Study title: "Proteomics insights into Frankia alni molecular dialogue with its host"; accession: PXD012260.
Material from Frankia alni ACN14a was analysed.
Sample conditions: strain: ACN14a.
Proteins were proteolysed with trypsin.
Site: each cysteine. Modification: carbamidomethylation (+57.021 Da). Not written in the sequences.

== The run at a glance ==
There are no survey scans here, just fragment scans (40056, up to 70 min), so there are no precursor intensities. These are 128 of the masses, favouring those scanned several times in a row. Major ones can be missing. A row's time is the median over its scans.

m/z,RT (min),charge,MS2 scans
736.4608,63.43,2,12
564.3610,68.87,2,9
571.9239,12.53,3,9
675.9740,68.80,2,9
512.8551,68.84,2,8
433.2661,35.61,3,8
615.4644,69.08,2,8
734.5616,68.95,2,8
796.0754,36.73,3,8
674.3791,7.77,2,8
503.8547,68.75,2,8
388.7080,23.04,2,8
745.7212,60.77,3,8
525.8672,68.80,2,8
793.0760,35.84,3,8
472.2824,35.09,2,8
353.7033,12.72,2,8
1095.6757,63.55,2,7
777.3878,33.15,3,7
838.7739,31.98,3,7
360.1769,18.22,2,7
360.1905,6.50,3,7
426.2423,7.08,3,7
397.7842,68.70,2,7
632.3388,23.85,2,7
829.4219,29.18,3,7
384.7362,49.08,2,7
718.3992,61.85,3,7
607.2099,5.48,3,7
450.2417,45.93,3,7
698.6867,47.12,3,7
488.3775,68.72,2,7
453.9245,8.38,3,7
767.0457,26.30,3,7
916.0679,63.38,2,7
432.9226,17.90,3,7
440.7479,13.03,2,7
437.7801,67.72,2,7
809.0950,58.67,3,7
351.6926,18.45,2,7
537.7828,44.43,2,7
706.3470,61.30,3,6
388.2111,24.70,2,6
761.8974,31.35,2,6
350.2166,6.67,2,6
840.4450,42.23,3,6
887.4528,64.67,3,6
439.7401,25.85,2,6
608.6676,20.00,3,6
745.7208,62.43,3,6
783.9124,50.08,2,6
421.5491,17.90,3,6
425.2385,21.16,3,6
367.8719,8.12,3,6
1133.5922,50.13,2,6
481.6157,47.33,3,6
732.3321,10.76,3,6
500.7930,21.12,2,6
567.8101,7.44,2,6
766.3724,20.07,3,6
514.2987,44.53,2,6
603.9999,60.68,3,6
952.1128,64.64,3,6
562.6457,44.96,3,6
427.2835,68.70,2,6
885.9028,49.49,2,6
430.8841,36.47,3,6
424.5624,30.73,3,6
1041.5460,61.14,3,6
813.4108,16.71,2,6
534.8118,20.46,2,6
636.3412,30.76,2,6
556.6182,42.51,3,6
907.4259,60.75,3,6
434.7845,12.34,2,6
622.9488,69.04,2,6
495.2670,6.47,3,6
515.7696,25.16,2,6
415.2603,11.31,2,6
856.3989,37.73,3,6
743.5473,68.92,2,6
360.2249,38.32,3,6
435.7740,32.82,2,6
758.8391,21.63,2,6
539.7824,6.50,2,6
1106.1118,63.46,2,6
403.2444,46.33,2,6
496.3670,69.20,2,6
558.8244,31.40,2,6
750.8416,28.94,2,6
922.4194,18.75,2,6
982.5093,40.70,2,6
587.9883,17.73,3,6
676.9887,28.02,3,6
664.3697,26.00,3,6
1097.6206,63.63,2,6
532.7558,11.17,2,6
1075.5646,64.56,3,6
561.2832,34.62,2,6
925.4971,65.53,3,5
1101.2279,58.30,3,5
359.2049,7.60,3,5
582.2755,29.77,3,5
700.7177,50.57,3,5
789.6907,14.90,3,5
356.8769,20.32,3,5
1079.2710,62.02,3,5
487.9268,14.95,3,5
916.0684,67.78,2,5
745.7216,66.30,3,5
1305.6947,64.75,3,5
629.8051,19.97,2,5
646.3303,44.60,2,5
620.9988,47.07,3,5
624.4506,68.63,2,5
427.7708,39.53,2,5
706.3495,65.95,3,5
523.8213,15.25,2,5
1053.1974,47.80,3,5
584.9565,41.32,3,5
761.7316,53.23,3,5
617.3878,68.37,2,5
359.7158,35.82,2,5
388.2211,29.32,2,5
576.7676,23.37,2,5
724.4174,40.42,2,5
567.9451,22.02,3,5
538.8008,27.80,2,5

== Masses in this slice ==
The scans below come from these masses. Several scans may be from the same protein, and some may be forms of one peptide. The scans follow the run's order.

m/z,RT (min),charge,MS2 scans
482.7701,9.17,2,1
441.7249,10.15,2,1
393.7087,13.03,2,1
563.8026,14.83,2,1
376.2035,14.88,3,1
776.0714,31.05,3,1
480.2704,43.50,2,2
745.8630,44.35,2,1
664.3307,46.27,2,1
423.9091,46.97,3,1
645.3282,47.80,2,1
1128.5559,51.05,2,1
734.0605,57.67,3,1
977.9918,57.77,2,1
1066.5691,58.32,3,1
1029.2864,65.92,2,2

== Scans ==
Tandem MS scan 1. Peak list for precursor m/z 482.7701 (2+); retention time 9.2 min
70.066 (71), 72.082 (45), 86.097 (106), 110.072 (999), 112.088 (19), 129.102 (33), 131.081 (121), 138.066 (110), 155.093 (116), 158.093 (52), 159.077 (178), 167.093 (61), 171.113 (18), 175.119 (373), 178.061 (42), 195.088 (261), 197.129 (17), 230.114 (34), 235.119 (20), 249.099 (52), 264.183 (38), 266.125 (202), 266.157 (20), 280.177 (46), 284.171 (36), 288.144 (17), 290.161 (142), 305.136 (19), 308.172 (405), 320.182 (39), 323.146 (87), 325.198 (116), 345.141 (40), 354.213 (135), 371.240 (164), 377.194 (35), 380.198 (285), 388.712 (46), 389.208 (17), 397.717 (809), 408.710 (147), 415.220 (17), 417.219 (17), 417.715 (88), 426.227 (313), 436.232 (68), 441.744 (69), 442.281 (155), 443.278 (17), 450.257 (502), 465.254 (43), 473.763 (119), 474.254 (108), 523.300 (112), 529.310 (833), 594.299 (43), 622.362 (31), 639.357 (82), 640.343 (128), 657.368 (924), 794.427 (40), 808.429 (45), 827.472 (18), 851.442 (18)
Possible sequences:
- LGHQSAPVR: confident, 99%
Source protein: FMN dependent NADH:quinone oxidoreductase (azoR, Q0RN11)
Assignments: Imm-P (70.066), Imm-V (72.082), Imm-L/I (86.097), Imm-H (110.072), Imm-R-17 (112.088), y1-17 (158.093), GH-28 internal (167.093), b2 (171.113), y1 (175.119), GH internal (195.088), PV internal (197.129), HQ internal (266.125), a3 (280.177), b3-18 (290.161), b3 (308.172), y6-18^2 (320.182), GHQ internal (323.146), y3-17 (354.213), y3 (371.240), y7-18^2 (388.712), y7-17^2 (389.208), y7^2 (397.717), y8-18^2 (417.219), y8-17^2 (417.715), y8^2 (426.227), b4 (436.232), y4 (442.281), parent-18^2 (473.763), parent-17^2 (474.254), y5 (529.310), b6 (594.299), y6-18 (639.357), y6-17 (640.343), y6 (657.368), y7 (794.427), y8 (851.442)
Another precursor seems to contribute: SAADVPAAHK (2+, m/z 483.75): b2 (159.077), b3 (230.114), y2 (284.171), b4 (345.141), y5 (523.300), y8 (808.429)

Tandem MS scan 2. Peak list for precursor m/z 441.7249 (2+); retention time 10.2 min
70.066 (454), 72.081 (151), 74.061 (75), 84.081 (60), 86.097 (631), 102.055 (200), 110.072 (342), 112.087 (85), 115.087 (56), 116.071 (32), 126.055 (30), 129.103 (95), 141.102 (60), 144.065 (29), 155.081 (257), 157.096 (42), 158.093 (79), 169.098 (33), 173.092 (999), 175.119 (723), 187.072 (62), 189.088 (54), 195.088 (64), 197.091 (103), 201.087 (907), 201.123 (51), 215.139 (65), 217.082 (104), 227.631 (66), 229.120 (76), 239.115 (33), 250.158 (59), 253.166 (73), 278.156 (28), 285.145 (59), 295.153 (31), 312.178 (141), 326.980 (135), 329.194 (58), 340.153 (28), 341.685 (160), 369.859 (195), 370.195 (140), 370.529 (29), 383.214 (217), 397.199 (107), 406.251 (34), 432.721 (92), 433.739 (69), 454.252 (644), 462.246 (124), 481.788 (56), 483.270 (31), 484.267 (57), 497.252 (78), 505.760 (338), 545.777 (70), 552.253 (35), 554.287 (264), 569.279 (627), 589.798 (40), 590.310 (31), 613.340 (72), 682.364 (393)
Possible sequences:
- AELDAAHR: confident, 99%
Source protein: FMN dependent NADH:quinone oxidoreductase (azoR, Q0RN11)
Assignments: Imm-L/I (86.097), Imm-E (102.055), Imm-H (110.072), Imm-R-17 (112.087), y1-17 (158.093), a2 (173.092), y1 (175.119), DA internal (187.072), b2 (201.087), LD-28 internal (201.123), y4^2 (227.631), LD internal (229.120), y5^2 (285.145), y2-17 (295.153), y2 (312.178), y6^2 (341.685), y3 (383.214), y7-18^2 (397.199), parent-18^2 (432.721), y4 (454.252), y5-17 (552.253), y5 (569.279), y6 (682.364)

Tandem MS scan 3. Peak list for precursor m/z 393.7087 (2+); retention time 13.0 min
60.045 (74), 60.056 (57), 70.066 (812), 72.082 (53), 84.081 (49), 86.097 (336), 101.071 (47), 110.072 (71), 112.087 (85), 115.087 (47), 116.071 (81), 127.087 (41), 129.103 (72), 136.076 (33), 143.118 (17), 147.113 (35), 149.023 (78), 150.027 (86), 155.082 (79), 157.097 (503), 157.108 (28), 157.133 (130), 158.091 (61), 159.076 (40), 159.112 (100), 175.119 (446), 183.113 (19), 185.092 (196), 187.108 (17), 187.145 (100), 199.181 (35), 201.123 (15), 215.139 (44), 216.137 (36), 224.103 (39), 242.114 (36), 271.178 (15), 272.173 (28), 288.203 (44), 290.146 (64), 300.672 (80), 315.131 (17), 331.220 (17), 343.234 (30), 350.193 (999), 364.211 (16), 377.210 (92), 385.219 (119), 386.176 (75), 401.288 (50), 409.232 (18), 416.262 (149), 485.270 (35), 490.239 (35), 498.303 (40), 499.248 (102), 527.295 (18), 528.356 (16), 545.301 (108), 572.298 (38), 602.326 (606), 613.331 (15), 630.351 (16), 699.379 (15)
Possible sequences:
- SPGEQLR: confident, 99%
Source protein: Conserved hypothetical alanine-rich protein (FRAAL0034, Q0RUM2)
Assignments: a1 (60.045), Imm-P (70.066), Imm-L/I (86.097), Imm-Q (101.071), Imm-R-17 (112.087), PG-28 internal (127.087), PG internal (155.082), a2 (157.097), y1-18 (157.108), y1-17 (158.091), y1 (175.119), b2 (185.092), b3-18 (224.103), b3 (242.114), y2-17 (271.178), y2 (288.203), GEQ internal (315.131), y6^2 (350.193), y3 (416.262), y4-18 (527.295), y4 (545.301), y5 (602.326), y6 (699.379)

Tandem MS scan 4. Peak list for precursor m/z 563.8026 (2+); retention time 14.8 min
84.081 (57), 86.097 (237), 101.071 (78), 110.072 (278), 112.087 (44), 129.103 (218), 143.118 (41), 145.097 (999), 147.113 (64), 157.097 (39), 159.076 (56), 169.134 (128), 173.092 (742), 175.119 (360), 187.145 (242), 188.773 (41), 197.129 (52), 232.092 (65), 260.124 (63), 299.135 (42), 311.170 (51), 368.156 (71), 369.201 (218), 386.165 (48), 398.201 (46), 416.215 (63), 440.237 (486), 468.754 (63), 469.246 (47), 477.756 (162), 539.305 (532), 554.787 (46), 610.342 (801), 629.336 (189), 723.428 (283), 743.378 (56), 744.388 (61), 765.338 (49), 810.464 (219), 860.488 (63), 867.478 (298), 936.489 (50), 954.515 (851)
Possible sequences:
- TASGSLAVAGHR: confident, 99%
Source protein: DUF3097 domain-containing protein (FRAAL2124, Q0RNW3)
Assignments: Imm-L/I (86.097), Imm-H (110.072), Imm-R-17 (112.087), a2 (145.097), AS internal (159.076), b2 (173.092), y1 (175.119), SGS internal (232.092), b3 (260.124), b4-18 (299.135), y3 (369.201), b5-18 (386.165), y4 (440.237), y10-18^2 (468.754), y10-17^2 (469.246), y10^2 (477.756), y5 (539.305), y6 (610.342), y7 (723.428), y8 (810.464), y9 (867.478), y10-18 (936.489), y10 (954.515)

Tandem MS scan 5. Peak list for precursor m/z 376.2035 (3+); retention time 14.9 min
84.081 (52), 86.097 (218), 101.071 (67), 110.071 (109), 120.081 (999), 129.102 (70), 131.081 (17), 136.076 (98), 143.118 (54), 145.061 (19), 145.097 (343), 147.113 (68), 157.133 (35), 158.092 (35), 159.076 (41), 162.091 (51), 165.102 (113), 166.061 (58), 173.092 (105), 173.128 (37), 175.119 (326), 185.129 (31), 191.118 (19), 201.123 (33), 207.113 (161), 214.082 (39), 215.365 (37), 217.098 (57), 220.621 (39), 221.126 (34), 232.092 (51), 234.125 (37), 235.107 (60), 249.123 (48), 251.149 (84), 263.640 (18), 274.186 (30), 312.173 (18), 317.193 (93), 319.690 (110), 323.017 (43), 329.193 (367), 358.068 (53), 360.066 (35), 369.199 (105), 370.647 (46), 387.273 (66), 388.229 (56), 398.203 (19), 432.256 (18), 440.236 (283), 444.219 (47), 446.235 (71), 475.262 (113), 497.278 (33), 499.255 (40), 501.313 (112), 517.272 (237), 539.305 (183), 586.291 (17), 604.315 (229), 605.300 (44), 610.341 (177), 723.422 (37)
The same neutral mass as scan 4, at another charge and at about the same time. Recurring here: scan 4's b2, y1, y3, y4, y5, y6 and y7.
Possible sequences:
- TASGSLAVAGHR: confident, 99%
Source protein: DUF3097 domain-containing protein (FRAAL2124, Q0RNW3)
Assignments: Imm-L/I (86.097), Imm-H (110.071), a2 (145.097), y1-17 (158.092), b2 (173.092), y1 (175.119), SGS-18 internal (214.082), y4^2 (220.621), SGS internal (232.092), y3 (369.199), y4 (440.236), b6-18 (499.255), y5 (539.305), y6 (610.341), y7 (723.422)

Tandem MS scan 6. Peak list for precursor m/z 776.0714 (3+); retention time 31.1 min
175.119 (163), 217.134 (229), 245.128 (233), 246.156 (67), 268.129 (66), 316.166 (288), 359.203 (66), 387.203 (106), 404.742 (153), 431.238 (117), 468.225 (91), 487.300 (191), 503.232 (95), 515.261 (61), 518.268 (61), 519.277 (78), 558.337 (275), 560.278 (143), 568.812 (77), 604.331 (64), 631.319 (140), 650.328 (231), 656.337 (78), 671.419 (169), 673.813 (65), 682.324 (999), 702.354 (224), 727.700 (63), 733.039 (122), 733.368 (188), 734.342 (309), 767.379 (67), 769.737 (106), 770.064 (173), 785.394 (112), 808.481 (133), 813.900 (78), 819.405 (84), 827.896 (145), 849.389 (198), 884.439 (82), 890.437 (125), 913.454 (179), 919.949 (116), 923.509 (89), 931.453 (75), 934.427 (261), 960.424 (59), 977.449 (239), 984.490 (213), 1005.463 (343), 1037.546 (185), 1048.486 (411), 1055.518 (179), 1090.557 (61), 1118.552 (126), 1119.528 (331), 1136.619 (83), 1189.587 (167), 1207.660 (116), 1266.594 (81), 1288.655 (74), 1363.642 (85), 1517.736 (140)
Possible sequences:
- RIEEAGYDAIAVNDHLAPSRK isolated at M+1: confident, 99%
Source protein: Luciferase-like domain-containing protein (FRAAL3964, Q0RIR0)
Assignments: y7^2 (404.742), y4 (487.300), b9^2 (503.232), y9^2 (519.277), y5 (558.337), y10^2 (568.812), y11^2 (604.331), b6 (656.337), y6 (671.419), parent-18^3 (769.737), parent-17^3 (770.064), y7 (808.481), b7 (819.405), b15^2 (827.896), b16^2 (884.439), b17^2 (919.949), y8 (923.509), b8 (934.427), b9 (1005.463), y9 (1037.546), a10 (1090.557), b10 (1118.552), y10 (1136.619), b11 (1189.587), y11 (1207.660), b12 (1288.655), b14 (1517.736)

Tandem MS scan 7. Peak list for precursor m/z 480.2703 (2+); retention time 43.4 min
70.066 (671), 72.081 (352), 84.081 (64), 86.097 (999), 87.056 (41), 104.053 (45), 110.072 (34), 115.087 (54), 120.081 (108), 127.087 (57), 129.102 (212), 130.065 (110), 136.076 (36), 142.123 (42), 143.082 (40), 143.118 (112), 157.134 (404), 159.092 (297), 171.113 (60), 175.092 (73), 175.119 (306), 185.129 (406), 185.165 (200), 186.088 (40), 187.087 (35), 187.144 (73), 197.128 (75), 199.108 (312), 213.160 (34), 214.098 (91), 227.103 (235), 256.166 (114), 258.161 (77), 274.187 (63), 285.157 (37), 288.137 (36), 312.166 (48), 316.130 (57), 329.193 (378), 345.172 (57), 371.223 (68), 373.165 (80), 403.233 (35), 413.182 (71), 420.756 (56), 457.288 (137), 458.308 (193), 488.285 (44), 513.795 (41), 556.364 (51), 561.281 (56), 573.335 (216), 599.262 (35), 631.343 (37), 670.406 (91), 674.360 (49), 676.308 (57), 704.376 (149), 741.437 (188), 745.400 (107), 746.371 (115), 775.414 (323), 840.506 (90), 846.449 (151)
Possible sequences:
- LAAMDAVLR: confident, 99%
Source protein: Conserved hypothetical alanine-rich protein (FRAAL0034, Q0RUM2)
Assignments: Imm-V (72.081), Imm-L/I (86.097), Imm-M (104.053), AA-28 internal (115.087), AA internal (143.082), AV-28 internal (143.118), a2 (157.134), AV internal (171.113), y1 (175.119), b2 (185.129), VL-28 internal (185.165), VL internal (213.160), b3 (256.166), y4 (458.308), y5 (573.335), y6 (704.376), y7 (775.414), y8 (846.449)

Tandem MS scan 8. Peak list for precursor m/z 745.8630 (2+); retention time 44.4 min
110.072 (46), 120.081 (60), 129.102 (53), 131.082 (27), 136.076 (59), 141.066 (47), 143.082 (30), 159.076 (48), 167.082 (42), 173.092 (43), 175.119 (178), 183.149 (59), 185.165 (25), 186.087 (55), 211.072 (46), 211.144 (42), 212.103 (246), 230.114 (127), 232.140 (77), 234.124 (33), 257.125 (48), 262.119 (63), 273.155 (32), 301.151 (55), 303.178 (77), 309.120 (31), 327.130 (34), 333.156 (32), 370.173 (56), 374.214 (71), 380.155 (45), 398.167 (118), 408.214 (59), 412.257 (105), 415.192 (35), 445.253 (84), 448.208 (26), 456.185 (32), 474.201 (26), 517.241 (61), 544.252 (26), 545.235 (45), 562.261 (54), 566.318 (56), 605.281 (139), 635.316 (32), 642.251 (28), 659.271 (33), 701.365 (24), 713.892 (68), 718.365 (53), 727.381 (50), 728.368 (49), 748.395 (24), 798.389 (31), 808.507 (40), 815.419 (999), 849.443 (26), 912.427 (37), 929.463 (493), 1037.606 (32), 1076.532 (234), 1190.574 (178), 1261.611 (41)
Possible sequences:
- ASAANFNPLCAAAGR: confident, 99%
Source protein: Succinyl-CoA:3-ketoacid-coenzyme A transferase subunit A (Succinyl CoA:3-oxoacid CoA-transferase) (OXCT A) (scoA, Q0RL13)
Assignments: Imm-F (120.081), a2 (131.082), b2-18 (141.066), AA internal (143.082), b2 (159.076), y1 (175.119), PL-28 internal (183.149), AN internal (186.087), PL internal (211.144), b3-18 (212.103), b3 (230.114), y2 (232.140), NF-28 internal (234.124), AAN internal (257.125), NF internal (262.119), a4 (273.155), b4 (301.151), y3 (303.178), ANF internal (333.156), y4 (374.214), b5-17 (398.167), y8^2 (408.214), b5 (415.192), y5 (445.253), b6-18 (544.252), b6-17 (545.235), b6 (562.261), y6 (605.281), y7 (718.365), y8-17 (798.389), y8 (815.419), y9 (929.463), y10 (1076.532), y11 (1190.574), y12 (1261.611)

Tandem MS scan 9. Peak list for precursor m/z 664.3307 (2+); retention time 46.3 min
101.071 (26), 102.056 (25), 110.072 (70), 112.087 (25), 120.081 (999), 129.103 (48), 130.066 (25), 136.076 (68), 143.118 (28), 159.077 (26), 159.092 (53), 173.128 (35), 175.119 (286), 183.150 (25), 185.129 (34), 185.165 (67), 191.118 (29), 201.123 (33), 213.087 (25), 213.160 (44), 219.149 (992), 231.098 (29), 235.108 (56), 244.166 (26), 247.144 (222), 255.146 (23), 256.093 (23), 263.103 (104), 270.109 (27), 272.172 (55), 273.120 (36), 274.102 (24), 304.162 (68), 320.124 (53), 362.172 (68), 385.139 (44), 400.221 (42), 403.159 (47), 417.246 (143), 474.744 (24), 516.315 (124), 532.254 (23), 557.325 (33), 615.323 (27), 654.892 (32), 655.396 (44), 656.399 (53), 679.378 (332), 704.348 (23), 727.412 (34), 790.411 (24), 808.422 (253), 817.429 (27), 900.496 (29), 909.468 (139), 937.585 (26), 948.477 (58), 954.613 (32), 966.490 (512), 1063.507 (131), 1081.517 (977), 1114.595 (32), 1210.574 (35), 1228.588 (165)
Possible sequences:
- VFDGTEYVLER: confident, 99%
Source protein: Succinyl-CoA:3-ketoacid-coenzyme A transferase subunit A (Succinyl CoA:3-oxoacid CoA-transferase) (OXCT A) (scoA, Q0RL13)
Assignments: Imm-E (102.056), Imm-R-17 (112.087), Imm-F (120.081), Imm-Y (136.076), GT internal (159.077), y1 (175.119), VL-28 internal (185.165), TE-18 internal (213.087), VL internal (213.160), a2 (219.149), TE internal (231.098), FD-28 internal (235.108), b2 (247.144), DGT-18 internal (256.093), FD internal (263.103), DGT internal (274.102), y2 (304.162), FDG internal (320.124), b3 (362.172), y3-17 (400.221), y3 (417.246), y8-18^2 (474.744), y4 (516.315), y9-18^2 (532.254), y5 (679.378), y6-18 (790.411), y6 (808.422), y7 (909.468), y8-18 (948.477), y8 (966.490), y9-18 (1063.507), y9 (1081.517), y10-18 (1210.574), y10 (1228.588)

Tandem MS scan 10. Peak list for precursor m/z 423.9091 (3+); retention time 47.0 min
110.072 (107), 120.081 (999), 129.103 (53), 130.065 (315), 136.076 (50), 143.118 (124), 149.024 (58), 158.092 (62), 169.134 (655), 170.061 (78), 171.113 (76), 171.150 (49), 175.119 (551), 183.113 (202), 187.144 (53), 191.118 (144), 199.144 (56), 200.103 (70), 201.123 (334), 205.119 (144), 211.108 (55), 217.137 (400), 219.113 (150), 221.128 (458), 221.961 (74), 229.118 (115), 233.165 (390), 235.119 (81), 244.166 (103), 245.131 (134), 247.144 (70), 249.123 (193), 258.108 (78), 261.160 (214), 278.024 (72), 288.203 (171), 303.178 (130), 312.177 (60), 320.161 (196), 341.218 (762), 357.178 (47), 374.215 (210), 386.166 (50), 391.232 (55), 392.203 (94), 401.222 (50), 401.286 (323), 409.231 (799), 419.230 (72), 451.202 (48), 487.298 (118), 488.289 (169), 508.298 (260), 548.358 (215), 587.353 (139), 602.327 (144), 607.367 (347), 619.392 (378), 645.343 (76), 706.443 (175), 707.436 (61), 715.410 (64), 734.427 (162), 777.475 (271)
Possible sequences:
- LMTFAVVVPHR: confident, 99%
Source protein: Luciferase-like domain-containing protein (FRAAL3964, Q0RIR0)
Assignments: Imm-H (110.072), Imm-F (120.081), y1-17 (158.092), y1 (175.119), y3^2 (205.119), a2 (217.137), b2 (245.131), y2 (312.177), TFA internal (320.161), y3-17 (392.203), y3 (409.231), TFAV internal (419.230), MTFA internal (451.202), y4 (508.298), y5 (607.367), b6-18 (645.343), y6 (706.443), y7 (777.475)

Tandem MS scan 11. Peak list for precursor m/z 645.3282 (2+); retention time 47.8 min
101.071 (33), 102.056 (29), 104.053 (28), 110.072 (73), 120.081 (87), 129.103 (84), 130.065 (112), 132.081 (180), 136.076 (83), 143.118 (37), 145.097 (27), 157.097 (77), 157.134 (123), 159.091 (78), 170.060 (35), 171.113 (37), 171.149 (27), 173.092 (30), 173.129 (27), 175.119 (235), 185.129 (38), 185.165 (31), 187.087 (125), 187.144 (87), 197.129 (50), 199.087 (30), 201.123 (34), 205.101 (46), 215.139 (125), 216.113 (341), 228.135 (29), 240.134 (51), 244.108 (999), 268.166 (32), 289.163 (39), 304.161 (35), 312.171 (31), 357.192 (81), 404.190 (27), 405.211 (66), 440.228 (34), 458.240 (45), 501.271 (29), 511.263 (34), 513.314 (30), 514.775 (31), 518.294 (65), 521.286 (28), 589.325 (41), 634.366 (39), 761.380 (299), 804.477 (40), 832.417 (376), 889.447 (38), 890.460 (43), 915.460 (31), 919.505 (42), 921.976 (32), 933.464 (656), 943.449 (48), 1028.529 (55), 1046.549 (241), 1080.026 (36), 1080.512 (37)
Possible sequences:
- GWLTADGALTER: confident, 99%
Source protein: Conserved hypothetical alanine-rich protein (FRAAL0034, Q0RUM2)
Assignments: Imm-E (102.056), TA-28 internal (145.097), AL-28 internal (157.134), Imm-W (159.091), TA internal (173.092), y1 (175.119), AL internal (185.129), LT-28 internal (187.144), LT-18 internal (197.129), LT internal (215.139), a2 (216.113), b2 (244.108), y2 (304.161), b3 (357.192), y3 (405.211), b4-18 (440.228), b4 (458.240), y4-17 (501.271), b5-18 (511.263), y10-18^2 (514.775), y4 (518.294), y5 (589.325), y7 (761.380), y8 (832.417), y9-18 (915.460), y9 (933.464), y10-18 (1028.529), y10 (1046.549)
Another precursor seems to contribute: AAVQDGILAFQR (2+, m/z 644.85): y4 (521.286), y5 (634.366), y7 (804.477), y8 (919.505)

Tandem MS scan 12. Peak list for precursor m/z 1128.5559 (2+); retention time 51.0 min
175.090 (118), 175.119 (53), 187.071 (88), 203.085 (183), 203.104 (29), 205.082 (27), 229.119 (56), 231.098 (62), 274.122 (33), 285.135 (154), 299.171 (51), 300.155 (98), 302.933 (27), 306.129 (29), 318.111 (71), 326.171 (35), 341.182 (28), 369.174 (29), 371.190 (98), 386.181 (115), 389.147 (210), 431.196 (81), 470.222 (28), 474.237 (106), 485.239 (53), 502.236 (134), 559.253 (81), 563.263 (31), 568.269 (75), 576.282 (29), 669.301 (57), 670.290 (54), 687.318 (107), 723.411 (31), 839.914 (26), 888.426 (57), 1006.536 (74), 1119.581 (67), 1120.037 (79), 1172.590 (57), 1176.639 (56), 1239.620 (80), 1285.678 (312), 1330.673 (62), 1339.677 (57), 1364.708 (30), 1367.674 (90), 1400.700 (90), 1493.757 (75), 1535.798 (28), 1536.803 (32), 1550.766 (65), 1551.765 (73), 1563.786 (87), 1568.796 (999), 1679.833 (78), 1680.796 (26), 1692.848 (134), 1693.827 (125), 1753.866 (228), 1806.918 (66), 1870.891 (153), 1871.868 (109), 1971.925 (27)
Possible sequences:
- AMADLGQPADLRQPVELGSTEG isolated at M+1: confident, 99%
Source protein: Conserved hypothetical alanine-rich protein (FRAAL0034, Q0RUM2)
Assignments: a2 (175.090), y2-18 (187.071), b2 (203.085), TE-28 internal (203.104), y2 (205.082), DL internal (229.119), TE internal (231.098), b3 (274.122), LGQ internal (299.171), ADL internal (300.155), y3 (306.129), MAD internal (318.111), PVE internal (326.171), b4 (389.147), MADL internal (431.196), a5 (474.237), b5 (502.236), b6 (559.253), y6 (563.263), b7-18 (669.301), b7-17 (670.290), b7 (687.318), y16-18^2 (839.914), y9 (888.426), y11 (1172.590), b12 (1239.620), y12 (1285.678), a13 (1339.677), b13 (1367.674), y13 (1400.700), a15 (1535.798), a15 isotope (1536.803), y15-18 (1550.766), y15-17 (1551.765), b15 (1563.786), y15 (1568.796), y16-17 (1679.833), b16 (1692.848), y17 (1753.866)

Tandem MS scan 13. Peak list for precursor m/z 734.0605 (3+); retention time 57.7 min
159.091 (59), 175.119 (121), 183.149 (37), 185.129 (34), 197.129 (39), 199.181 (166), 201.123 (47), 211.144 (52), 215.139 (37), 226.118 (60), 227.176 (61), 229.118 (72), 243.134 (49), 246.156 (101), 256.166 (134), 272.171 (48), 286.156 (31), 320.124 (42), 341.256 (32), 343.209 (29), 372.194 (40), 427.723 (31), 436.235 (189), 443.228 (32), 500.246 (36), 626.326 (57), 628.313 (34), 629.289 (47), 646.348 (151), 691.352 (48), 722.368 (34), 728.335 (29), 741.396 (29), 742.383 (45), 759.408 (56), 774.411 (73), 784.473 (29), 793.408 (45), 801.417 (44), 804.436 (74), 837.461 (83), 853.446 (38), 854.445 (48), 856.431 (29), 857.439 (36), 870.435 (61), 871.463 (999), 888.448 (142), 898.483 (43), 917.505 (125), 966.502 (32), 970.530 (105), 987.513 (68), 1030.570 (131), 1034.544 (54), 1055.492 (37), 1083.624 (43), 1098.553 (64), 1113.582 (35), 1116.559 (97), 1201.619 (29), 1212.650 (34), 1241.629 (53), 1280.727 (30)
Possible sequences:
- QFLAGELEVELVPQGTLAER isolated at M+1: fairly confident, 90%
Source protein: Succinyl-CoA:3-ketoacid-coenzyme A transferase subunit A (Succinyl CoA:3-oxoacid CoA-transferase) (OXCT A) (scoA, Q0RL13)
Assignments: y1 (175.119), LA internal (185.129), VP internal (197.129), EV-28 internal (201.123), TL internal (215.139), PQ internal (226.118), EV internal (229.118), EL internal (243.134), b3-17 (372.194), y8-17^2 (427.723), y8^2 (436.235), b4-17 (443.228), b5-17 (500.246), b6-18 (628.313), b6-17 (629.289), y6 (646.348), b7-18 (741.396), b7-17 (742.383), b7 (759.408), y7 (774.411), y8-18 (853.446), y8-17 (854.445), b8-18 (870.435), y8 (871.463), b8 (888.448), y9 (970.530), b9 (987.513), y10 (1083.624), b10-18 (1098.553), b10 (1116.559), y11 (1212.650)

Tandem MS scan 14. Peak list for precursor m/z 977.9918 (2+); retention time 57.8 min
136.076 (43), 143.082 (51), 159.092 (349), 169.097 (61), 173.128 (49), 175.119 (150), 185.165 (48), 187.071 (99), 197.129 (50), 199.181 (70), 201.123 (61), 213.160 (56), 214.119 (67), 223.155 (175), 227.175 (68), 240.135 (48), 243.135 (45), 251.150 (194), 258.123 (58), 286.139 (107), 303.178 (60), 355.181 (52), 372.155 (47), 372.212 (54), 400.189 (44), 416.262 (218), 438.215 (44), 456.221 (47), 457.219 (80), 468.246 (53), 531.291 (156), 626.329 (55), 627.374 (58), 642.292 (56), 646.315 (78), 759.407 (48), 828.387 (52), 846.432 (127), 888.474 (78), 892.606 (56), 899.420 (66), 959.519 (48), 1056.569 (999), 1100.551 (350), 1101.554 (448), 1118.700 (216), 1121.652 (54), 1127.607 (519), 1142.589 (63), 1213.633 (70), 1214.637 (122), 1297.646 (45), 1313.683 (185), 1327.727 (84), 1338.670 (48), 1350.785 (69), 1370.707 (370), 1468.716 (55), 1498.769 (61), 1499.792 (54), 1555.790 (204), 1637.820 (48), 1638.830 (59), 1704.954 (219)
Possible sequences:
- AAAWGQGWAPLSIDDLGAR: confident, 99%
Source protein: Luciferase-like domain-containing protein (FRAAL3964, Q0RIR0)
Assignments: b2 (143.082), Imm-W (159.092), AP internal (169.097), LS-28 internal (173.128), y1 (175.119), LS internal (201.123), b3 (214.119), AW internal (258.123), DLG internal (286.139), y3 (303.178), y4 (416.262), b5 (457.219), y5 (531.291), y6 (646.315), y7 (759.407), b8 (828.387), y8 (846.432), b9 (899.420), y9 (959.519), y10 (1056.569), y11 (1127.607), y12 (1313.683), y13 (1370.707), y14 (1498.769), y15 (1555.790)
Another precursor seems to contribute: VILETALLPDANIIAACR (2+, m/z 977.05): b2 (213.160), b6 (627.374), y8 (888.474), y10 (1100.551), y11 (1213.633)

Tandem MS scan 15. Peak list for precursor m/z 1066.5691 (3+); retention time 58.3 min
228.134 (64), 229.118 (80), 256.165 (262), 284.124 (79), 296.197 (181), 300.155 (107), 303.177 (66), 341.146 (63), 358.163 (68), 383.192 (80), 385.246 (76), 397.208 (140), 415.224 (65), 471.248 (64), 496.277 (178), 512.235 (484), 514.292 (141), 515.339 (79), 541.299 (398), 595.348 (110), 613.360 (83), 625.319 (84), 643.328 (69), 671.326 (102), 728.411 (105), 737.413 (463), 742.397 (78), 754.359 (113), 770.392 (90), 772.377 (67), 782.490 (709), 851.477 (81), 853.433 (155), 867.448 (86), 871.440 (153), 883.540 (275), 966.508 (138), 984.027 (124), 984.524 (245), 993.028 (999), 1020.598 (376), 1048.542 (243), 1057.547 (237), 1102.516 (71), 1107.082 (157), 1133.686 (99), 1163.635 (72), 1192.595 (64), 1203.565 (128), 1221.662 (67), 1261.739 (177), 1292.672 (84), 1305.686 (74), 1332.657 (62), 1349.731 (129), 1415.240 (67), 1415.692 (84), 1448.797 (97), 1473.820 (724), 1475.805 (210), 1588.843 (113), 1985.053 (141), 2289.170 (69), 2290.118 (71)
Possible sequences:
- VTIAEVEELVEPGELDPDQIHTPGILVQR isolated at M+1: confident, 99%
Source protein: Succinyl-CoA:3-ketoacid-coenzyme A transferase subunit A (Succinyl CoA:3-oxoacid CoA-transferase) (OXCT A) (scoA, Q0RL13)
Assignments: VQ internal (228.134), EV internal (229.118), EPG internal (284.124), b3-18 (296.197), AEV internal (300.155), y2 (303.177), PDQ internal (341.146), EVE internal (358.163), VEPG internal (383.192), b4 (385.246), PGEL internal (397.208), VEEL internal (471.248), b5-18 (496.277), PGELD internal (512.235), b5 (514.292), y4 (515.339), b6-18 (595.348), b6 (613.360), y13-18^2 (728.411), y13^2 (737.413), b7 (742.397), y7 (782.490), y15^2 (851.477), b8-18 (853.433), b8 (871.440), y8 (883.540), b9-18 (966.508), y18-18^2 (984.027), b9 (984.524), y18^2 (993.028), y9 (1020.598), y19-18^2 (1048.542), y19^2 (1057.547), y20^2 (1107.082), y10 (1133.686), y21^2 (1163.635), y11 (1261.739), y23^2 (1292.672), b25-18^2 (1332.657), y13 (1473.820), y14 (1588.843), y18 (1985.053)

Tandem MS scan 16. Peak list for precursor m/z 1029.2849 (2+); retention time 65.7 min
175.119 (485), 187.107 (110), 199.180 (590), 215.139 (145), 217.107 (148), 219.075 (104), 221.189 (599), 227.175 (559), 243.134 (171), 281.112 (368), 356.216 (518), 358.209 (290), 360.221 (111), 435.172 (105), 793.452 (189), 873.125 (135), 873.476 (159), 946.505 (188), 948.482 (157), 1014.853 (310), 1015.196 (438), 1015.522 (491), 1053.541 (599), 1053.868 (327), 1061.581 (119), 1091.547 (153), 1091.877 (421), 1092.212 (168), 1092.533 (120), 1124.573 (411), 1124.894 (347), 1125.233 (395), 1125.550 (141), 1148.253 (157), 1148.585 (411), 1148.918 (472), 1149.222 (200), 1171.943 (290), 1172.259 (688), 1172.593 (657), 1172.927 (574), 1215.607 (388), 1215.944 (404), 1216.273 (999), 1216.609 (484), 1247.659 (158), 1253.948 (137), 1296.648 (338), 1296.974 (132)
Possible sequences: none found

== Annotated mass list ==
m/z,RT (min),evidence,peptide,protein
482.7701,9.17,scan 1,LGHQSAPVR,azoR
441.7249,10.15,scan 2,AELDAAHR,azoR
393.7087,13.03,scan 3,SPGEQLR,Conserved hypothetical alanine-rich protein (Q0RUM2)
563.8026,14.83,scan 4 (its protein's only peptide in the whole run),TASGSLAVAGHR,DUF3097 domain-containing protein (Q0RNW3) (rests on one peptide)
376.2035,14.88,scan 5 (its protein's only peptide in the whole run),TASGSLAVAGHR,DUF3097 domain-containing protein (Q0RNW3) (rests on one peptide)
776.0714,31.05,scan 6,RIEEAGYDAIAVNDHLAPSRK isolated at M+1,Luciferase-like domain-containing protein (Q0RIR0)
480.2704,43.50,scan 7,LAAMDAVLR,Conserved hypothetical alanine-rich protein (Q0RUM2)
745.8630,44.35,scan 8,ASAANFNPLCAAAGR,scoA
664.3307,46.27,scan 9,VFDGTEYVLER,scoA
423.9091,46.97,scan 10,LMTFAVVVPHR,Luciferase-like domain-containing protein (Q0RIR0)
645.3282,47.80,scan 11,GWLTADGALTER,Conserved hypothetical alanine-rich protein (Q0RUM2)
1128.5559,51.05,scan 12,AMADLGQPADLRQPVELGSTEG isolated at M+1,Conserved hypothetical alanine-rich protein (Q0RUM2)
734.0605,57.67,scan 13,QFLAGELEVELVPQGTLAER isolated at M+1,scoA
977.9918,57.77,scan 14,AAAWGQGWAPLSIDDLGAR,Luciferase-like domain-containing protein (Q0RIR0)
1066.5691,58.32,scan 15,VTIAEVEELVEPGELDPDQIHTPGILVQR isolated at M+1,scoA
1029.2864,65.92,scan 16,unlabelled,-

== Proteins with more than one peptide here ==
- Scans 1 and 2: 2 peptides of FMN dependent NADH:quinone oxidoreductase (azoR, Q0RN11). These scans cover residues 196-203 and 212-220 of its 220 residues.
- Scans 3, 7, 11 and 12: 4 peptides of Conserved hypothetical alanine-rich protein (FRAAL0034, Q0RUM2). These scans cover residues 105-113, 202-208, 229-240 and 305-326 of its 326 residues.
- Scans 6, 10 and 14: 3 peptides of Luciferase-like domain-containing protein (FRAAL3964, Q0RIR0). These scans cover residues 22-42, 70-80 and 182-200 of its 302 residues.
- Scans 8, 9, 13 and 15: 4 peptides of Succinyl-CoA:3-ketoacid-coenzyme A transferase subunit A (Succinyl CoA:3-oxoacid CoA-transferase) (OXCT A) (scoA, Q0RL13). These scans cover residues 117-136, 183-193 and 217-260 of its 278 residues.